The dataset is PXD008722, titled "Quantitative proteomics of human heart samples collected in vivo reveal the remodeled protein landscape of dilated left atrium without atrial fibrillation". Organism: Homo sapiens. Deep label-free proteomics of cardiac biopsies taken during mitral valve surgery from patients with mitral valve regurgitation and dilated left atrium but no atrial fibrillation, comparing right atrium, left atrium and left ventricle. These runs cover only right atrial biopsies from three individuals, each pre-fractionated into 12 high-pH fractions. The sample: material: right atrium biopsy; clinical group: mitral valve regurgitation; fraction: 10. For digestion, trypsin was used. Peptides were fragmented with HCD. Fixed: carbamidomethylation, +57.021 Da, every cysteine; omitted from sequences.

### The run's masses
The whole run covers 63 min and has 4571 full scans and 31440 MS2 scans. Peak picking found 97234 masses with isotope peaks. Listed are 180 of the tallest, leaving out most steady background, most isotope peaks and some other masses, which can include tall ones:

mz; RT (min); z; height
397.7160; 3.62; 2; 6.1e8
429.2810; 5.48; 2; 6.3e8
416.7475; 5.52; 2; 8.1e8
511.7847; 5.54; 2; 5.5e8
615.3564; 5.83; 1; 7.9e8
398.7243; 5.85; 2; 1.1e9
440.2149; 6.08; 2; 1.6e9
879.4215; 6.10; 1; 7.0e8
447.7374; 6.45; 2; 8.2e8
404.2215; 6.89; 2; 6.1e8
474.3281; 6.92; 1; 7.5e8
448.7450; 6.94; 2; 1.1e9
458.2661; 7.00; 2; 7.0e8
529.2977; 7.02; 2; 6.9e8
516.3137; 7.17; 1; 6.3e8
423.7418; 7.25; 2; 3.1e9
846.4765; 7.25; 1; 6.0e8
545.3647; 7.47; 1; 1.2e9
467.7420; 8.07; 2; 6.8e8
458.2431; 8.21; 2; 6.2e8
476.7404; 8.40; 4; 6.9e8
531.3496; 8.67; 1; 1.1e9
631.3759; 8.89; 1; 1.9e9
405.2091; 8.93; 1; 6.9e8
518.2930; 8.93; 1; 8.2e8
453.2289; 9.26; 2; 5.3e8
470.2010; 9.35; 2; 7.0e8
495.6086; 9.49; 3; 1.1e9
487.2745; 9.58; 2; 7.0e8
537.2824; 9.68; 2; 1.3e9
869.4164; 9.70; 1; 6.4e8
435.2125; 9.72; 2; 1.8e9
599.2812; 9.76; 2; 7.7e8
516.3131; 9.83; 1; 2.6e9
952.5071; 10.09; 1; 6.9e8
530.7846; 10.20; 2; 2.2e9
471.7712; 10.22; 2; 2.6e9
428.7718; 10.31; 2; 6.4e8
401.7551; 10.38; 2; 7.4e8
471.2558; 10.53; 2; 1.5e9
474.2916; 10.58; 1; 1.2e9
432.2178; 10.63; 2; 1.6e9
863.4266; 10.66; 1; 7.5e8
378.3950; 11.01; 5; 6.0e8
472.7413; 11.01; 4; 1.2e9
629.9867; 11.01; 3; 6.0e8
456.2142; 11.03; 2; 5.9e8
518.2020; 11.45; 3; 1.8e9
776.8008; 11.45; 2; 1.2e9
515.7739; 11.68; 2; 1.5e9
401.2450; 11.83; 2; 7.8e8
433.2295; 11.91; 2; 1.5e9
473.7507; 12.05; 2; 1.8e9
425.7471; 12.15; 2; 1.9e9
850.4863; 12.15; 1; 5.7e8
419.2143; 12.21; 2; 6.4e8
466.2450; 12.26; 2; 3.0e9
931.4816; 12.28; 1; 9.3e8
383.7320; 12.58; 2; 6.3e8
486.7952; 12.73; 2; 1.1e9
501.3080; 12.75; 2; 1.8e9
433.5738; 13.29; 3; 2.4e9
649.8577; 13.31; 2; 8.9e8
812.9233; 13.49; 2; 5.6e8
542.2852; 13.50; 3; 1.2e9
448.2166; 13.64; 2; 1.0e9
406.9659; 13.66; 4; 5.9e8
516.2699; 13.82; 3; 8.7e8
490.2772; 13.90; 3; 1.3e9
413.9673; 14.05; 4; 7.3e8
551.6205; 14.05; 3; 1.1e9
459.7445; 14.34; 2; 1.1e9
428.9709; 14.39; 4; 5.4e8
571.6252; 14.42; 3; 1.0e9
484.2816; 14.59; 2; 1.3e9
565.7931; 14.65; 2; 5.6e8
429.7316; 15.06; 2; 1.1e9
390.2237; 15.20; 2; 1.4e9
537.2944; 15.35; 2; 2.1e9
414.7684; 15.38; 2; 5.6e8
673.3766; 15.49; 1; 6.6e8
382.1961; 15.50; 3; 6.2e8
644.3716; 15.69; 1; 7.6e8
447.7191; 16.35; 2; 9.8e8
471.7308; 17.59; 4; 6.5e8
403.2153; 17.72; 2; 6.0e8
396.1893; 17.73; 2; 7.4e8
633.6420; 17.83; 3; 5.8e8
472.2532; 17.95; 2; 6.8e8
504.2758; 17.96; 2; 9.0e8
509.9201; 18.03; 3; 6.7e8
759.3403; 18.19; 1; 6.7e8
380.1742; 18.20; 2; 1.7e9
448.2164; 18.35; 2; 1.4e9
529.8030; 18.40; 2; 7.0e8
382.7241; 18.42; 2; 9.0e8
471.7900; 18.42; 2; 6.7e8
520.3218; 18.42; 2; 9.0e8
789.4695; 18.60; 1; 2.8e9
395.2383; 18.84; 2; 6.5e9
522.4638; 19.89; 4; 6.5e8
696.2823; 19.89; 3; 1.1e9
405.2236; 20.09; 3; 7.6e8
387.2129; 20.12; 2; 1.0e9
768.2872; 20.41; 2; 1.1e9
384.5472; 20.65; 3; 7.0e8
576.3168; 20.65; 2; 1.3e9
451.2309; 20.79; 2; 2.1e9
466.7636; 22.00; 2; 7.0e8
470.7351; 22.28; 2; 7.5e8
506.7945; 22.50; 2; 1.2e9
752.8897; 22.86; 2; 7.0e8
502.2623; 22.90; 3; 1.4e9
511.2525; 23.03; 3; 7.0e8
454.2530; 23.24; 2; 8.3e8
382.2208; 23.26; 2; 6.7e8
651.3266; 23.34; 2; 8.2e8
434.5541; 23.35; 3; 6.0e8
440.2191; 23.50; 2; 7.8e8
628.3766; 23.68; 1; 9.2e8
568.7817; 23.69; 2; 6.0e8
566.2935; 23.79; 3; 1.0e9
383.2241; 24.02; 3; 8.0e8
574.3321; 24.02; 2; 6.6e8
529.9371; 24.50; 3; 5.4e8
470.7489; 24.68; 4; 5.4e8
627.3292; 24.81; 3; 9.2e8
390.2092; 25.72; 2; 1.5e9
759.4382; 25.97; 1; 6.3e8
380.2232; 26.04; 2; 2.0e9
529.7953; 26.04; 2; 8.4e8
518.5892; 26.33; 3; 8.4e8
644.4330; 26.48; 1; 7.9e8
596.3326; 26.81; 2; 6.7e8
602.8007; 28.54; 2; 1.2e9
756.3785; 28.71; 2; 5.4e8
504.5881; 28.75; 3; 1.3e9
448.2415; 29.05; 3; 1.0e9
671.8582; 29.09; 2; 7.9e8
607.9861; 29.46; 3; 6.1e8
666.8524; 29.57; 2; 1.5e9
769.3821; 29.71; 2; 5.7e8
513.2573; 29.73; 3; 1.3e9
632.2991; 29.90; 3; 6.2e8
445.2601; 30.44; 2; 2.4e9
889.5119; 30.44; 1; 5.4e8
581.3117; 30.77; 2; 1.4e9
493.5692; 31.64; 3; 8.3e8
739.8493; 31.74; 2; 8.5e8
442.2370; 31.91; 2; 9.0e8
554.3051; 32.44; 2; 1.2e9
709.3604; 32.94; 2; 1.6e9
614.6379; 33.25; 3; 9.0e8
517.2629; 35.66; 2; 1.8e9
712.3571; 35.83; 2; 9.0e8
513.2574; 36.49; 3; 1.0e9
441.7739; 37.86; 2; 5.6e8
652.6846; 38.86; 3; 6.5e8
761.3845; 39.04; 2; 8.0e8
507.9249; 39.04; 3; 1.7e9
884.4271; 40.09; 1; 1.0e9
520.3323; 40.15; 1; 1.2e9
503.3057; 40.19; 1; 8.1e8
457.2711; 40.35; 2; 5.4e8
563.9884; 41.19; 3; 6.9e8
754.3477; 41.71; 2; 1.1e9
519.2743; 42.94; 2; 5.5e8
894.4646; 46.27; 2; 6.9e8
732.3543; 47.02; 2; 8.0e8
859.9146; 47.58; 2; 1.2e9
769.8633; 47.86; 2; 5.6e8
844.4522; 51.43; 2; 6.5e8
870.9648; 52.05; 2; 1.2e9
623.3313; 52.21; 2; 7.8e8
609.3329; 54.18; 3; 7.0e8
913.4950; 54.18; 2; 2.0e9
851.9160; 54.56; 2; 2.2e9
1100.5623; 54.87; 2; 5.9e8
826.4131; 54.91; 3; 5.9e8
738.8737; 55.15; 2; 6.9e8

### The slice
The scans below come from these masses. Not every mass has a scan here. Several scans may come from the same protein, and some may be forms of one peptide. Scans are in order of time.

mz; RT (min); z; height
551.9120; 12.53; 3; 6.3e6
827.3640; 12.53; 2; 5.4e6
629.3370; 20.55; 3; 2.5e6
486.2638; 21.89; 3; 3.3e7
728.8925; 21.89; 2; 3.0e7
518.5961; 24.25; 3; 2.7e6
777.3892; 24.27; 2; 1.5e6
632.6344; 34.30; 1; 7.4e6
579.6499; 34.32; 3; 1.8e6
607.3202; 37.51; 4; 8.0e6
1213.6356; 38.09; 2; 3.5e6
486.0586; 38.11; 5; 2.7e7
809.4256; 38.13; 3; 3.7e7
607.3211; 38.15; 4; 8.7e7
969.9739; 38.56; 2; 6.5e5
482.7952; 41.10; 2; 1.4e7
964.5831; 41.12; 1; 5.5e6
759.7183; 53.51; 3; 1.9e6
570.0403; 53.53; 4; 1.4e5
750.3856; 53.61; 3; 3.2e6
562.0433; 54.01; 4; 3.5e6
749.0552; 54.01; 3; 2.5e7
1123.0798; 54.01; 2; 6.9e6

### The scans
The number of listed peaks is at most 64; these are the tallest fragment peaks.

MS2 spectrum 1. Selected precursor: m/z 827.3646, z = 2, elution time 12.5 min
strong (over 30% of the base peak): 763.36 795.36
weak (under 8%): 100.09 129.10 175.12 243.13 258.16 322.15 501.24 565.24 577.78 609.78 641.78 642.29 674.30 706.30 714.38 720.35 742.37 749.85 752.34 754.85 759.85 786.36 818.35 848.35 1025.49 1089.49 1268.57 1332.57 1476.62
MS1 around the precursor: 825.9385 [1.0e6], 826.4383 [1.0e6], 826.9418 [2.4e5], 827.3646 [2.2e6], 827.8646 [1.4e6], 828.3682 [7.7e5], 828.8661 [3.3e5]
ID: IEEVRDAM[Oxidation]ENEM[Oxidation]R (good)
From: MICOS complex subunit MIC60 (IMMT, Q16891)
Fragment matches: y1 = 175.12 | b2 = 243.13 | y2-CH4SO = 258.16 | y2 = 322.15 | y4-CH4SO = 501.24 | y4 = 565.24 | y10-CH4SO²⁺ = 609.78 | y10²⁺ = 641.78 | y11-CH4SO²⁺ = 674.30 | y11²⁺ = 706.30 | a6 = 714.38 | b6 = 742.37 | parent-CH4SO²⁺ = 795.36 | parent-H2O²⁺ = 818.35 | y7-CH4SO = 848.35 | b9-CH4SO = 1025.49 | b9 = 1089.49 | b11-CH4SO = 1268.57 | b11 = 1332.57

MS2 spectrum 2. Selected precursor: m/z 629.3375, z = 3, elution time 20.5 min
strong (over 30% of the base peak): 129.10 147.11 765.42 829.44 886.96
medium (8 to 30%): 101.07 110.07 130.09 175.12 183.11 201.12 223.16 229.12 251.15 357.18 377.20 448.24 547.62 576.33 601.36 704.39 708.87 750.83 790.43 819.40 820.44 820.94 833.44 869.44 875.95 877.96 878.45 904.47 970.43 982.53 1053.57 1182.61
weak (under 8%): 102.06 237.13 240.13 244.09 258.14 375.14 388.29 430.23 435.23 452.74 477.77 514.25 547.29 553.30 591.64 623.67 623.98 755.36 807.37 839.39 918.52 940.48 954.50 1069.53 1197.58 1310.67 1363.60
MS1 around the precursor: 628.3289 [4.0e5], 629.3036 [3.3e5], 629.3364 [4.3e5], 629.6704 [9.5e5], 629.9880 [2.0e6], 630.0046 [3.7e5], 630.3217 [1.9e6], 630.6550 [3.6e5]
ID: IDQLNRELAEQKATEK (firm)
From: MICOS complex subunit MIC60 (IMMT, Q16891)
Fragment matches: Q immonium = 101.07 | E immonium = 102.06 | y1-H2O = 129.10 | y1-NH3 = 130.09 | y1 = 147.11 | a2 = 201.12 | b2 = 229.12 | internal DQ = 244.09 | y2-H2O = 258.14 | b3 = 357.18 | y3 = 377.20 | y4-H2O = 430.23 | b7²⁺ = 435.23 | y4 = 448.24 | y8²⁺ = 452.74 | y14³⁺ = 553.30 | y5 = 576.33 | y15³⁺ = 591.64 | y6 = 704.39 | y12²⁺ = 708.87 | y13²⁺ = 765.42 | y14-H2O²⁺ = 820.44 | y14-NH3²⁺ = 820.94 | y14²⁺ = 829.44 | y7 = 833.44 | b7 = 869.44 | y15-H2O²⁺ = 877.96 | y15-NH3²⁺ = 878.45 | y15²⁺ = 886.96 | y8 = 904.47 | b8 = 982.53 | b9 = 1053.57 | b10 = 1182.61 | b11 = 1310.67

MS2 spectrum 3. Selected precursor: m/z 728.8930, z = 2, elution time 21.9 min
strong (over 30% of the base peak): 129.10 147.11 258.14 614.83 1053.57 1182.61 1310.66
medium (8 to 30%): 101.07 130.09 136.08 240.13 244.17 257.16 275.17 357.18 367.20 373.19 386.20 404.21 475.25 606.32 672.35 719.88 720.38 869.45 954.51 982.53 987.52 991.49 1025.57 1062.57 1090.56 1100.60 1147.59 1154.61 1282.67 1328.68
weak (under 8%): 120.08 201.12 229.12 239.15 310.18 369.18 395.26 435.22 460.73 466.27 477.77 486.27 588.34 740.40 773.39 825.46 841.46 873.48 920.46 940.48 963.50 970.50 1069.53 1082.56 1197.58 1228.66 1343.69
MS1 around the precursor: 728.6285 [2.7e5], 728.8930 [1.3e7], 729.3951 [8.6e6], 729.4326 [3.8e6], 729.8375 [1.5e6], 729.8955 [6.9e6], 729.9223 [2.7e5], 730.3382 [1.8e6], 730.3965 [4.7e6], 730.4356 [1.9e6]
Against scan 2, this peptide measures about 429.22 Da lighter. Shared peaks include that scan's b3, b7, b7²⁺, b8, b9, b10, b11 and y1. Shifted by that mass, divided by the ion's charge: that scan's y6 to 275.17 (y2 here), y7 to 404.21 (y3 here), y8 to 475.25 (y4 here), y14²⁺ to 614.83 (y10²⁺ here), y15²⁺ to 672.35 (y11²⁺ here).
ID: IDQLNRELAEQK (firm)
From: MICOS complex subunit MIC60 (IMMT, Q16891)
Fragment matches: Q immonium = 101.07 | y1-H2O = 129.10 | y1-NH3 = 130.09 | y1 = 147.11 | a2 = 201.12 | b2 = 229.12 | y2-H2O = 257.16 | y2-NH3 = 258.14 | y2 = 275.17 | b3 = 357.18 | y3-H2O = 386.20 | y3 = 404.21 | b7²⁺ = 435.22 | y4 = 475.25 | y5 = 588.34 | y10-NH3²⁺ = 606.32 | y10²⁺ = 614.83 | y11²⁺ = 672.35 | parent-H2O²⁺ = 719.88 | parent-NH3²⁺ = 720.38 | b6 = 740.40 | a7 = 841.46 | b7 = 869.45 | y7 = 873.48 | y8-NH3 = 970.50 | b8 = 982.53 | y8 = 987.52 | a9 = 1025.57 | b9 = 1053.57 | y9 = 1100.60 | a10 = 1154.61 | b10 = 1182.61 | y10 = 1228.66 | a11 = 1282.67 | b11 = 1310.66 | y11 = 1343.69

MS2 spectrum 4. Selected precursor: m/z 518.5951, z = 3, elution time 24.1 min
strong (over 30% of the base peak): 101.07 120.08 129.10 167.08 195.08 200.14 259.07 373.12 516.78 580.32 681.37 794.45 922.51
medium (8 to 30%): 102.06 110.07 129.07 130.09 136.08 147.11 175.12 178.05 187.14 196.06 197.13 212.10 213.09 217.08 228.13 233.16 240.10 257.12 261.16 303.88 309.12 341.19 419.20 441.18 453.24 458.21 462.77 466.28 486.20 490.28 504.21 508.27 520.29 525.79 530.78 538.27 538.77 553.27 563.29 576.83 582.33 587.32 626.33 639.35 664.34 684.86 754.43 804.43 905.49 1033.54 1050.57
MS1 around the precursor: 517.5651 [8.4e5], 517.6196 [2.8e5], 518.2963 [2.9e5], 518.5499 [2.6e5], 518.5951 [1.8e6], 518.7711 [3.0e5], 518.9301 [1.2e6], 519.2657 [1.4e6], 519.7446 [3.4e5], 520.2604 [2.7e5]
ID: EM[Oxidation]NIQQLTNYRK (firm)
From: Calretinin (CALB2, P22676)
Fragment matches: Q immonium = 101.07 | a1 = 102.06 | y1-H2O = 129.10 | y1-NH3 = 130.09 | Y immonium = 136.08 | y1 = 147.11 | internal NI-CO = 200.14 | b2-CH4SO = 213.09 | internal NI = 228.13 | internal QQ = 257.12 | b2-H2O = 259.07 | y5²⁺ = 341.19 | b3-H2O = 373.12 | y7-NH3²⁺ = 453.24 | y3 = 466.28 | b4-H2O = 486.20 | b4 = 504.21 | y8-H2O²⁺ = 516.78 | y8²⁺ = 525.79 | y4-NH3 = 563.29 | y4 = 580.32 | y9²⁺ = 582.33 | y10²⁺ = 639.35 | y5-NH3 = 664.34 | y5 = 681.37 | y6 = 794.45 | y7-NH3 = 905.49 | y7 = 922.51 | y8-NH3 = 1033.54 | y8 = 1050.57

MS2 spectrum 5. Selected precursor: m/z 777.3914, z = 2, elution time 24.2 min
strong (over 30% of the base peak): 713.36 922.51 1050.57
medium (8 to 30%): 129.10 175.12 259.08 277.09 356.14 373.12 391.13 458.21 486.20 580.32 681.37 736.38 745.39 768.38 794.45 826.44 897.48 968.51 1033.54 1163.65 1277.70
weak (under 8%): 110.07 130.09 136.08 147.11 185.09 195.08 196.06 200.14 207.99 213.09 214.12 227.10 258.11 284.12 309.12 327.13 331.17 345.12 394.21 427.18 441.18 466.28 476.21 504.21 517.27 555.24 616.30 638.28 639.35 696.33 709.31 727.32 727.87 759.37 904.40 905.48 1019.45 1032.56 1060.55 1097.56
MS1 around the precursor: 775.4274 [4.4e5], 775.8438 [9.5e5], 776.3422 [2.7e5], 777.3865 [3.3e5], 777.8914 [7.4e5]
Same neutral mass as scan 4, at another charge and at about the same time. Shared peaks include that scan's y1, y3, y4, y5, y6, y7, y8 and y10²⁺.
ID: EM[Oxidation]NIQQLTNYRK (firm)
From: Calretinin (CALB2, P22676)
Fragment matches: y1-H2O = 129.10 | y1-NH3 = 130.09 | Y immonium = 136.08 | y1 = 147.11 | b2-CH4SO = 213.09 | b2-H2O = 259.08 | b2 = 277.09 | b3-CH4SO = 327.13 | b3-H2O = 373.12 | b3 = 391.13 | y3 = 466.28 | a4 = 476.21 | b4-H2O = 486.20 | b4 = 504.21 | y8-NH3²⁺ = 517.27 | y4 = 580.32 | y10²⁺ = 639.35 | y5 = 681.37 | b6-CH4SO = 696.33 | parent-CH4SO²⁺ = 745.39 | parent-H2O²⁺ = 768.38 | y6 = 794.45 | y7-NH3 = 905.48 | y7 = 922.51 | y8-H2O = 1032.56 | y8-NH3 = 1033.54 | y8 = 1050.57 | y9 = 1163.65 | y10 = 1277.70

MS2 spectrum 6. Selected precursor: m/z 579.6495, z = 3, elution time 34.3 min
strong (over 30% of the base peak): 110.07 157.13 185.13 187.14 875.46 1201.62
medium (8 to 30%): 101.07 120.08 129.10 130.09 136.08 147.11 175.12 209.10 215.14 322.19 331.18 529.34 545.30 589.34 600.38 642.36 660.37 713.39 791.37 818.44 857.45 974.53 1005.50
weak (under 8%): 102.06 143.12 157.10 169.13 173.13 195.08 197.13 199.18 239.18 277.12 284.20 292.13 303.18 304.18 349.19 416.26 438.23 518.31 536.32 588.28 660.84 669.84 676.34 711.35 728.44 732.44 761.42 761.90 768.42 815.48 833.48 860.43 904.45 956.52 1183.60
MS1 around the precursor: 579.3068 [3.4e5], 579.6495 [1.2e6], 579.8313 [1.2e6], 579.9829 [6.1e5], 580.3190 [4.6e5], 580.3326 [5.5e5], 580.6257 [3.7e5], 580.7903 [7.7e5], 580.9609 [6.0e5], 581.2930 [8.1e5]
ID: TLLAHPVTLGEQQW[Oxidation]K (good)
From: Ankyrin repeat domain-containing protein 1 (ANKRD1, Q15327)
Fragment matches: Q immonium = 101.07 | E immonium = 102.06 | H immonium = 110.07 | y1-H2O = 129.10 | y1-NH3 = 130.09 | y1 = 147.11 | a2 = 187.14 | b2-H2O = 197.13 | b2 = 215.14 | internal LAH = 322.19 | y2-H2O = 331.18 | y2 = 349.19 | b5-H2O = 518.31 | b5 = 536.32 | y4-NH3 = 588.28 | y11-H2O²⁺ = 660.84 | y11²⁺ = 669.84 | b7 = 732.44 | y13²⁺ = 761.90 | y6 = 791.37 | b8-H2O = 815.48 | y14²⁺ = 818.44 | b8 = 833.48 | y7 = 904.45 | y8 = 1005.50 | y10-H2O = 1183.60 | y10 = 1201.62

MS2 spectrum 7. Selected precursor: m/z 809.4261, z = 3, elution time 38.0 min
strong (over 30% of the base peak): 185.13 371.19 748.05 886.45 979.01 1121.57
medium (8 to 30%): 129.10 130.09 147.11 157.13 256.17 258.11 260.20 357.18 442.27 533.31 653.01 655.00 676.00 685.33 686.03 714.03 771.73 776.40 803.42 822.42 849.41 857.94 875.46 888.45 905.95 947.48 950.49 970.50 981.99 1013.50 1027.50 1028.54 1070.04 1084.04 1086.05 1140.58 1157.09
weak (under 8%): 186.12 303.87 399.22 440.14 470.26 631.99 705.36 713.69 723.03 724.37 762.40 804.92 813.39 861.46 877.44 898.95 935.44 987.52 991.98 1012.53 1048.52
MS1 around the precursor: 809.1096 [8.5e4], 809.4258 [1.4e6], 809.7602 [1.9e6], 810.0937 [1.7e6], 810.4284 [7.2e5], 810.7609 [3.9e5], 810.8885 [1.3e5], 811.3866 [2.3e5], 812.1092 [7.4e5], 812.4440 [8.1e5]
ID: LAADVGKGAAQREFHGLGDCIIK (firm)
From: ADP/ATP translocase 1 (SLC25A4, P12235)
Fragment matches: y1-H2O = 129.10 | y1-NH3 = 130.09 | y1 = 147.11 | a2 = 157.13 | b2 = 185.13 | internal GK = 186.12 | b3 = 256.17 | internal AAD = 258.11 | y2 = 260.20 | internal AADV = 357.18 | b4 = 371.19 | a5 = 442.27 | b5 = 470.26 | y4 = 533.31 | y6 = 705.36 | y20³⁺ = 724.37 | y21³⁺ = 748.05 | y22³⁺ = 771.73 | b15²⁺ = 776.40 | parent-H2O³⁺ = 803.42 | b16²⁺ = 804.92 | y14²⁺ = 822.42 | y15²⁺ = 857.94 | b17²⁺ = 861.46 | y8 = 875.46 | y16-H2O²⁺ = 877.44 | y16²⁺ = 886.45 | b19²⁺ = 947.48 | y17²⁺ = 950.49 | y18-NH3²⁺ = 970.50 | y18²⁺ = 979.01 | y9 = 1012.53 | b20²⁺ = 1027.50 | y19²⁺ = 1028.54 | b21²⁺ = 1084.04 | y20²⁺ = 1086.05 | y21²⁺ = 1121.57 | b22²⁺ = 1140.58 | y22²⁺ = 1157.09

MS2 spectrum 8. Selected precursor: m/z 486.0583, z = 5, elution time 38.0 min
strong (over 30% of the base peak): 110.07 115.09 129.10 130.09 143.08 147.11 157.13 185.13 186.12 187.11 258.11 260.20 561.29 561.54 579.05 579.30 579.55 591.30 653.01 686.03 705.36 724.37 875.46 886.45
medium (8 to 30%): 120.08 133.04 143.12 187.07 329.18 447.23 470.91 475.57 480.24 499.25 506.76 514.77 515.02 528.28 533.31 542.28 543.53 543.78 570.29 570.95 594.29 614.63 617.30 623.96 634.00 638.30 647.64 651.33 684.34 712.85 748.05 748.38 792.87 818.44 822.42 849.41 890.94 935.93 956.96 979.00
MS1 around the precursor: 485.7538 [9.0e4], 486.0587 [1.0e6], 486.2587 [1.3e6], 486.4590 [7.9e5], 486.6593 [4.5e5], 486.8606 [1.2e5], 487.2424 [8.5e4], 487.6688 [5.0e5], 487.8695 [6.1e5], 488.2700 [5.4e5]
The same neutral mass as scan 7, at another charge and at about the same time. Recurring here: scan 7's y4, y6, y8, y14²⁺, y16²⁺, y18²⁺, y20³⁺ and y21³⁺.
ID: LAADVGKGAAQREFHGLGDCIIK (firm)
From: ADP/ATP translocase 1 (SLC25A4, P12235)
Fragment matches: H immonium = 110.07 | internal AA-CO = 115.09 | F immonium = 120.08 | y1-H2O = 129.10 | y1-NH3 = 130.09 | C(cam) immonium = 133.04 | internal AA = 143.08 | y1 = 147.11 | a2 = 157.13 | b2 = 185.13 | internal GK = 186.12 | internal AD = 187.07 | internal AAD = 258.11 | y2 = 260.20 | y9²⁺ = 506.76 | y4 = 533.31 | y16³⁺ = 591.30 | y17³⁺ = 634.00 | y18³⁺ = 653.01 | y19³⁺ = 686.03 | y6 = 705.36 | y20³⁺ = 724.37 | y21³⁺ = 748.05 | y21³⁺ M+1 = 748.38 | y7 = 818.44 | y14²⁺ = 822.42 | y8 = 875.46 | y16²⁺ = 886.45 | y18²⁺ = 979.00

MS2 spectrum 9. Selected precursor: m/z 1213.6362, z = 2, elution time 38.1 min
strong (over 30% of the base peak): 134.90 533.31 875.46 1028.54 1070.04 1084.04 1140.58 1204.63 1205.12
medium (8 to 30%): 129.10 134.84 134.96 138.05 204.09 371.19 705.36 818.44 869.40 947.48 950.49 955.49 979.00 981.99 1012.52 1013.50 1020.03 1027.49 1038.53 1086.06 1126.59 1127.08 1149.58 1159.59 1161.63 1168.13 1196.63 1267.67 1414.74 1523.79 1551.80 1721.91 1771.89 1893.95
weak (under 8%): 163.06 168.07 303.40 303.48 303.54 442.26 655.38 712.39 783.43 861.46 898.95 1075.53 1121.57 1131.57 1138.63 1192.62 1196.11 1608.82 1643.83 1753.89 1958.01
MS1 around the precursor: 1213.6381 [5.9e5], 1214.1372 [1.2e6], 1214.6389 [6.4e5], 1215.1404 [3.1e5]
The same neutral mass as scan 7, at another charge and at about the same time. Shared peaks include that scan's y6, y8, y9, y17²⁺, y18²⁺, y19²⁺, y20²⁺ and y21²⁺.
ID: LAADVGKGAAQREFHGLGDCIIK (firm)
From: ADP/ATP translocase 1 (SLC25A4, P12235)
Fragment matches: y1-H2O = 129.10 | b4 = 371.19 | y4 = 533.31 | b7 = 655.38 | y6 = 705.36 | b8 = 712.39 | b9 = 783.43 | y7 = 818.44 | b17²⁺ = 861.46 | y8 = 875.46 | b19²⁺ = 947.48 | y17²⁺ = 950.49 | y18²⁺ = 979.00 | y9 = 1012.52 | y19-NH3²⁺ = 1020.03 | b20²⁺ = 1027.49 | y19²⁺ = 1028.54 | b21-NH3²⁺ = 1075.53 | b21²⁺ = 1084.04 | y20²⁺ = 1086.06 | y21²⁺ = 1121.57 | b22-H2O²⁺ = 1131.57 | b12 = 1138.63 | b22²⁺ = 1140.58 | y10 = 1159.59 | parent-H2O²⁺ = 1204.63 | parent-NH3²⁺ = 1205.12 | b13 = 1267.67 | b14 = 1414.74 | b15 = 1551.80 | b16 = 1608.82 | y14 = 1643.83 | b17 = 1721.91 | y16-H2O = 1753.89 | y16 = 1771.89 | b19 = 1893.95

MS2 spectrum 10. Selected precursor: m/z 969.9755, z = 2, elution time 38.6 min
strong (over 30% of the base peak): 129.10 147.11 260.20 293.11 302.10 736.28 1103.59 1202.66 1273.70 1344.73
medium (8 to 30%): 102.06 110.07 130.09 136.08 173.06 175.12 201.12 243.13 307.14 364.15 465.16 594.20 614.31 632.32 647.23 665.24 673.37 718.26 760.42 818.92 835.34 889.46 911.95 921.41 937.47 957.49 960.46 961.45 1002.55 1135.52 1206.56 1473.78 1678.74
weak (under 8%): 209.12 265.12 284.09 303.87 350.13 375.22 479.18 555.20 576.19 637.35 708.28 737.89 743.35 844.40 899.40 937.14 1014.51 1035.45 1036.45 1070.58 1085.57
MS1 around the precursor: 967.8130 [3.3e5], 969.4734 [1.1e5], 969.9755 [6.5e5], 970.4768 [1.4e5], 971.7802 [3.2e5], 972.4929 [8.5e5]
ID: DGEYEAAVTLEKQEDLK picked at isotope +1 (firm)
From: Ankyrin repeat domain-containing protein 1 (ANKRD1, Q15327)
Fragment matches: E immonium = 102.06 | y1-H2O = 129.10 | y1-NH3 = 130.09 | Y immonium = 136.08 | y1 = 147.11 | b2 = 173.06 | internal VT = 201.12 | internal LE = 243.13 | y2 = 260.20 | internal EY-CO = 265.12 | b3-H2O = 284.09 | internal EY = 293.11 | b3 = 302.10 | internal GEY = 350.13 | internal YEA = 364.15 | y3 = 375.22 | b4 = 465.16 | internal GEYE = 479.18 | b5-H2O = 576.19 | b5 = 594.20 | y5-H2O = 614.31 | y5 = 632.32 | y11²⁺ = 637.35 | b6-H2O = 647.23 | b6 = 665.24 | a7 = 708.28 | b7-H2O = 718.26 | b7 = 736.28 | y6 = 760.42 | y14²⁺ = 818.92 | y7 = 889.46 | y16²⁺ = 911.95 | parent-H2O²⁺ = 960.46 | y8 = 1002.55 | y9 = 1103.59 | y10 = 1202.66 | y11 = 1273.70 | y12 = 1344.73 | y13 = 1473.78 | b15 = 1678.74

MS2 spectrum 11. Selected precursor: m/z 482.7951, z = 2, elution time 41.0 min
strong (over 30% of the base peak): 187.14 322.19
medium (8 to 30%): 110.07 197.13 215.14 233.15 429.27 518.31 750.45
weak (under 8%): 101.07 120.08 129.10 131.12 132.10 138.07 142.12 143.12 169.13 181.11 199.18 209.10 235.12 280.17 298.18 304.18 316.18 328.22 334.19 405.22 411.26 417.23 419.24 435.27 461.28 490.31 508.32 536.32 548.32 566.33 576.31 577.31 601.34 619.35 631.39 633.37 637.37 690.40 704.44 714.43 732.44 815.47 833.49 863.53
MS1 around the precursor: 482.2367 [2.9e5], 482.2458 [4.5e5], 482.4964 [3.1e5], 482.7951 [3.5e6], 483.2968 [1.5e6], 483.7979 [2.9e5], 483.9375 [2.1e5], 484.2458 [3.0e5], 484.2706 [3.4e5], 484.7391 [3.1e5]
Against scan 6, this peptide measures about 772.35 Da lighter. The peaks in common include scan 6's b2, b5, b7 and b8. Moved by the same mass: that scan's y7 to 132.10 (y1 here), y8 to 233.15 (y2 here), y10 to 429.27 (y4 here).
ID: TLLAHPVTL (firm)
From: Ankyrin repeat domain-containing protein 1 (ANKRD1, Q15327)
Fragment matches: H immonium = 110.07 | y1 = 132.10 | internal AH-CO = 181.11 | a2 = 187.14 | b2-H2O = 197.13 | internal AH = 209.10 | b2 = 215.14 | y2 = 233.15 | internal HP = 235.12 | internal PVT-H2O = 280.17 | internal PVT = 298.18 | internal LAH = 322.19 | b3 = 328.22 | internal HPV = 334.19 | internal AHPV = 405.22 | y4-H2O = 411.26 | internal LAHP = 419.24 | y4 = 429.27 | internal LLAH = 435.27 | a5 = 508.32 | b5-H2O = 518.31 | b5 = 536.32 | y5-H2O = 548.32 | y5 = 566.33 | y6-H2O = 619.35 | b6 = 633.37 | y6 = 637.37 | a7 = 704.44 | b7-H2O = 714.43 | b7 = 732.44 | y7 = 750.45 | b8-H2O = 815.47 | b8 = 833.49 | y8 = 863.53

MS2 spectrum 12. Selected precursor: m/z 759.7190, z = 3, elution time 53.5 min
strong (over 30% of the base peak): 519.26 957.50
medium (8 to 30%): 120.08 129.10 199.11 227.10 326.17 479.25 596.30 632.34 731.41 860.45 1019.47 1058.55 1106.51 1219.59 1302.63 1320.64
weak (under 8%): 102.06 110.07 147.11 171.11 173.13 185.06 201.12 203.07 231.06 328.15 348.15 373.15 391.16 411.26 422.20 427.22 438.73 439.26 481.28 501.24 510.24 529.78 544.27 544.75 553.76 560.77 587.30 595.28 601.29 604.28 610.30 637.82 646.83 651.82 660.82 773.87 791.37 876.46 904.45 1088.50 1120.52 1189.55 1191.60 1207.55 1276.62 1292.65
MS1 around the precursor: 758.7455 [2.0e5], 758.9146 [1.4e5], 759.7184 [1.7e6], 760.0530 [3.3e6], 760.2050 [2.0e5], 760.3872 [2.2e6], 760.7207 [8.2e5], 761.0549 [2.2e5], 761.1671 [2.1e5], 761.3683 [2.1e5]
ID: DDFKRELDSITPEVLPGW[Dioxidation]K (good)
From: MICOS complex subunit MIC60 (IMMT, Q16891)
Fragment matches: E immonium = 102.06 | F immonium = 120.08 | y1-H2O = 129.10 | y1 = 147.11 | internal TP-CO = 171.11 | internal SI-CO = 173.13 | internal TP = 199.11 | internal SI = 201.12 | a2 = 203.07 | internal PE = 227.10 | b2 = 231.06 | internal PEV = 326.17 | internal TPE = 328.15 | y2-NH3 = 348.15 | internal PGW[Dioxidation] = 373.15 | y3 = 422.20 | internal TPEV = 427.22 | internal PEVL = 439.26 | y8²⁺ = 479.25 | y4-H2O = 501.24 | b8²⁺ = 510.24 | y4 = 519.26 | y9²⁺ = 529.78 | b9-H2O²⁺ = 544.75 | b9²⁺ = 553.76 | b10-H2O²⁺ = 601.29 | b10²⁺ = 610.30 | y5 = 632.34 | b11-H2O²⁺ = 651.82 | b11²⁺ = 660.82 | y6 = 731.41 | b13²⁺ = 773.87 | b6 = 791.37 | y7 = 860.45 | a7 = 876.46 | b7 = 904.45 | y8 = 957.50 | b8 = 1019.47 | y9 = 1058.55 | b9-H2O = 1088.50 | b9 = 1106.51 | a10 = 1191.60 | b10 = 1219.59 | a11 = 1292.65 | b11-H2O = 1302.63 | b11 = 1320.64

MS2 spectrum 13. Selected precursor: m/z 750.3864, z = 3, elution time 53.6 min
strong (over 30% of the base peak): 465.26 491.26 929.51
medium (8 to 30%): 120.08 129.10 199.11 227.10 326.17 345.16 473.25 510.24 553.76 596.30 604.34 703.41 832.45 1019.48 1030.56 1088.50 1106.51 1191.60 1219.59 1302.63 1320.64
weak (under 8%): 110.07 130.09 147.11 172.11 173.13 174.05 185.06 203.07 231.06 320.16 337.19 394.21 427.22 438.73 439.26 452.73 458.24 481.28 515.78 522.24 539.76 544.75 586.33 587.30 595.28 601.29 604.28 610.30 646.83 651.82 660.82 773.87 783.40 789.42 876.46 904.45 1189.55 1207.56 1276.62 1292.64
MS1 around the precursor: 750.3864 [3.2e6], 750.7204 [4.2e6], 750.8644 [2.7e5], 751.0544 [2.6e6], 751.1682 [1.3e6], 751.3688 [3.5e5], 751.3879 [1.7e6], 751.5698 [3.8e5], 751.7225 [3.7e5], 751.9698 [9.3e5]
Compared with scan 12, this peptide measures about 28.00 Da lighter. The peaks in common include that scan's b9, b9²⁺, b10, b10²⁺, b11, b11²⁺, b13²⁺ and y1. Moved by the same mass: scan 12's y3 to 394.21, y4 to 491.26, y5 to 604.34, y6 to 703.41, y7 to 832.45.
ID: DDFKRELDSITPEVLPGW[Trp->Kynurenin]K (good)
From: MICOS complex subunit MIC60 (IMMT, Q16891)
Fragment matches: F immonium = 120.08 | y1-H2O = 129.10 | y1-NH3 = 130.09 | y1 = 147.11 | internal TP = 199.11 | a2 = 203.07 | internal PE = 227.10 | b2 = 231.06 | y2-NH3 = 320.16 | internal PEV = 326.17 | y2 = 337.19 | internal PGW[Trp->Kynurenin] = 345.16 | y3 = 394.21 | internal TPEV = 427.22 | internal PEVL = 439.26 | b7²⁺ = 452.73 | internal LPGW[Trp->Kynurenin] = 458.24 | y8²⁺ = 465.26 | y4-H2O = 473.25 | y4 = 491.26 | b8²⁺ = 510.24 | y9²⁺ = 515.78 | b9-H2O²⁺ = 544.75 | b9²⁺ = 553.76 | b10-H2O²⁺ = 601.29 | y5 = 604.34 | b10²⁺ = 610.30 | b11-H2O²⁺ = 651.82 | b11²⁺ = 660.82 | y6 = 703.41 | b13²⁺ = 773.87 | y7 = 832.45 | a7 = 876.46 | b7 = 904.45 | y8 = 929.51 | b8 = 1019.48 | y9 = 1030.56 | b9-H2O = 1088.50 | b9 = 1106.51 | a10 = 1191.60 | b10 = 1219.59 | a11 = 1292.64 | b11-H2O = 1302.63 | b11 = 1320.64

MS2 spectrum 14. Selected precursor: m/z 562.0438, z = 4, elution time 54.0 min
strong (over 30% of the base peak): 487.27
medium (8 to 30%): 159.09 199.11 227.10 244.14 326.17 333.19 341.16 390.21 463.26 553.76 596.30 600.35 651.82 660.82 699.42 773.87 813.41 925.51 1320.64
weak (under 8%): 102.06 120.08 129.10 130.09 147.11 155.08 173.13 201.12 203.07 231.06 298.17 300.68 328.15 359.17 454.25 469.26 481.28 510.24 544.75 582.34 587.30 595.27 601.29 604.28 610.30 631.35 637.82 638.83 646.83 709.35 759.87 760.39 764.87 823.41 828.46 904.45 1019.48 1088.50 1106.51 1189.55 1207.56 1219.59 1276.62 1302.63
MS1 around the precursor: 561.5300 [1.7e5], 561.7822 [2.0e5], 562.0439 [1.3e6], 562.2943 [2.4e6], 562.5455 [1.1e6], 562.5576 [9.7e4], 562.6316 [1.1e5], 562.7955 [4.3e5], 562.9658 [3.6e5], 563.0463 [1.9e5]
Relative to scan 13, this peptide measures about 3.99 Da lighter. Recurring here: that scan's b9, b9²⁺, b10, b10²⁺, b11, b11²⁺, b13²⁺ and y1. Shifted by that mass: that scan's y2 to 333.19, y3 to 390.21, y4 to 487.27, y5 to 600.35, y6 to 699.42.
ID: DDFKRELDSITPEVLPGWK (firm)
From: MICOS complex subunit MIC60 (IMMT, Q16891)
Fragment matches: E immonium = 102.06 | F immonium = 120.08 | y1-H2O = 129.10 | y1-NH3 = 130.09 | y1 = 147.11 | internal PG = 155.08 | W immonium = 159.09 | internal SI-CO = 173.13 | internal TP = 199.11 | internal SI = 201.12 | a2 = 203.07 | internal PE = 227.10 | b2 = 231.06 | y4²⁺ = 244.14 | y5²⁺ = 300.68 | internal PEV = 326.17 | internal TPE = 328.15 | y2 = 333.19 | internal PGW = 341.16 | y3 = 390.21 | y8-H2O²⁺ = 454.25 | y8²⁺ = 463.26 | y4-H2O = 469.26 | y4 = 487.27 | b8²⁺ = 510.24 | b9-H2O²⁺ = 544.75 | b9²⁺ = 553.76 | y5 = 600.35 | b10-H2O²⁺ = 601.29 | b10²⁺ = 610.30 | b11-H2O²⁺ = 651.82 | b11²⁺ = 660.82 | y6 = 699.42 | b12²⁺ = 709.35 | b13-H2O²⁺ = 764.87 | b13²⁺ = 773.87 | b14²⁺ = 823.41 | y7 = 828.46 | b7 = 904.45 | y8 = 925.51 | b8 = 1019.48 | b9-H2O = 1088.50 | b9 = 1106.51 | b10 = 1219.59 | b11-H2O = 1302.63 | b11 = 1320.64

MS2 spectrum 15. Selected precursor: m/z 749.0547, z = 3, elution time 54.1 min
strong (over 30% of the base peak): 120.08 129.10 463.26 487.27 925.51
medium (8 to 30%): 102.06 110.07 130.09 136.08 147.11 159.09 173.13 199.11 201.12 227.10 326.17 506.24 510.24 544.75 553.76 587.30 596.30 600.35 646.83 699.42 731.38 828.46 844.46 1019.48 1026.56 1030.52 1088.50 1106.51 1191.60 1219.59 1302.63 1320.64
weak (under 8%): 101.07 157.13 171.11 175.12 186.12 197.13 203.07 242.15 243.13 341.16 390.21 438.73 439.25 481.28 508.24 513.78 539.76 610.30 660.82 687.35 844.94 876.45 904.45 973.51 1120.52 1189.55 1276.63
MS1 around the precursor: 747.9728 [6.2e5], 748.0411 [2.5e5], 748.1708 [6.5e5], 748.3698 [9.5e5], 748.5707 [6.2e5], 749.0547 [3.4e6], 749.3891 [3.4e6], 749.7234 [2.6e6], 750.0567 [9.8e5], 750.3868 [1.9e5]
Same neutral mass as scan 14, in a different charge state and at about the same time. The peaks in common include that scan's y1, y3, y4, y5, y6, y7, y8 and y8²⁺.
ID: DDFKRELDSITPEVLPGWK (firm)
From: MICOS complex subunit MIC60 (IMMT, Q16891)
Fragment matches: E immonium = 102.06 | F immonium = 120.08 | y1-H2O = 129.10 | y1-NH3 = 130.09 | y1 = 147.11 | W immonium = 159.09 | internal TP-CO = 171.11 | internal SI-CO = 173.13 | internal TP = 199.11 | internal SI = 201.12 | a2 = 203.07 | internal PE = 227.10 | internal EL = 243.13 | internal PEV = 326.17 | internal PGW = 341.16 | y3 = 390.21 | internal PEVL = 439.25 | y8²⁺ = 463.26 | y4 = 487.27 | b8²⁺ = 510.24 | y9²⁺ = 513.78 | b9-H2O²⁺ = 544.75 | b9²⁺ = 553.76 | y5 = 600.35 | b10²⁺ = 610.30 | b11²⁺ = 660.82 | y6 = 699.42 | y7 = 828.46 | a7 = 876.45 | b7 = 904.45 | y8 = 925.51 | b8 = 1019.48 | y9 = 1026.56 | b9-H2O = 1088.50 | b9 = 1106.51 | a10 = 1191.60 | b10 = 1219.59 | b11-H2O = 1302.63 | b11 = 1320.64

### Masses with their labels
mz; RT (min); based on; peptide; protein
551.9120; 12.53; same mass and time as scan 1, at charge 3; IEEVRDAM[Oxidation]ENEM[Oxidation]R; IMMT
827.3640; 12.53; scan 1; IEEVRDAM[Oxidation]ENEM[Oxidation]R; IMMT
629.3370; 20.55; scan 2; IDQLNRELAEQKATEK; IMMT
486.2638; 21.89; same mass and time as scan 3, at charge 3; IDQLNRELAEQK; IMMT
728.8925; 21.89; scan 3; IDQLNRELAEQK; IMMT
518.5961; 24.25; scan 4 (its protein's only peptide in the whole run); EM[Oxidation]NIQQLTNYRK; CALB2 (rests on one peptide)
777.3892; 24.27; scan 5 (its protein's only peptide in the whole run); EM[Oxidation]NIQQLTNYRK; CALB2 (rests on one peptide)
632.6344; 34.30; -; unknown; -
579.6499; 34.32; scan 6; TLLAHPVTLGEQQW[Oxidation]K; ANKRD1
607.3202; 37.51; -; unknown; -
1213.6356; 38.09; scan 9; LAADVGKGAAQREFHGLGDCIIK; SLC25A4
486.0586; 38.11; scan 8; LAADVGKGAAQREFHGLGDCIIK; SLC25A4
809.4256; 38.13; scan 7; LAADVGKGAAQREFHGLGDCIIK; SLC25A4
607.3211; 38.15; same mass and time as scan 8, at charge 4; LAADVGKGAAQREFHGLGDCIIK; SLC25A4
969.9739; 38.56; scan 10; DGEYEAAVTLEKQEDLK picked at isotope +1; ANKRD1
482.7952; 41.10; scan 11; TLLAHPVTL; ANKRD1
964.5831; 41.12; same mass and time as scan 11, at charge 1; TLLAHPVTL; ANKRD1
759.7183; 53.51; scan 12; DDFKRELDSITPEVLPGW[Dioxidation]K; IMMT
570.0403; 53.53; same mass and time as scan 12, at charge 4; DDFKRELDSITPEVLPGW[Dioxidation]K; IMMT
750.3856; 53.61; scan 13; DDFKRELDSITPEVLPGW[Trp->Kynurenin]K; IMMT
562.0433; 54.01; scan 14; DDFKRELDSITPEVLPGWK; IMMT
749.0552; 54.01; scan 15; DDFKRELDSITPEVLPGWK; IMMT
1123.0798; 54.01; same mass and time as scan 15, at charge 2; DDFKRELDSITPEVLPGWK; IMMT

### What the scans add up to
- Scans 1, 2, 3, 12, 13, 14 and 15: 4 peptides of MICOS complex subunit MIC60 (IMMT, Q16891). These scans cover residues 367-385, 412-427 and 468-480 of its 758 residues.
- Scans 6, 10 and 11: 3 peptides of Ankyrin repeat domain-containing protein 1 (ANKRD1, Q15327). These scans cover residues 30-61 of its 319 residues.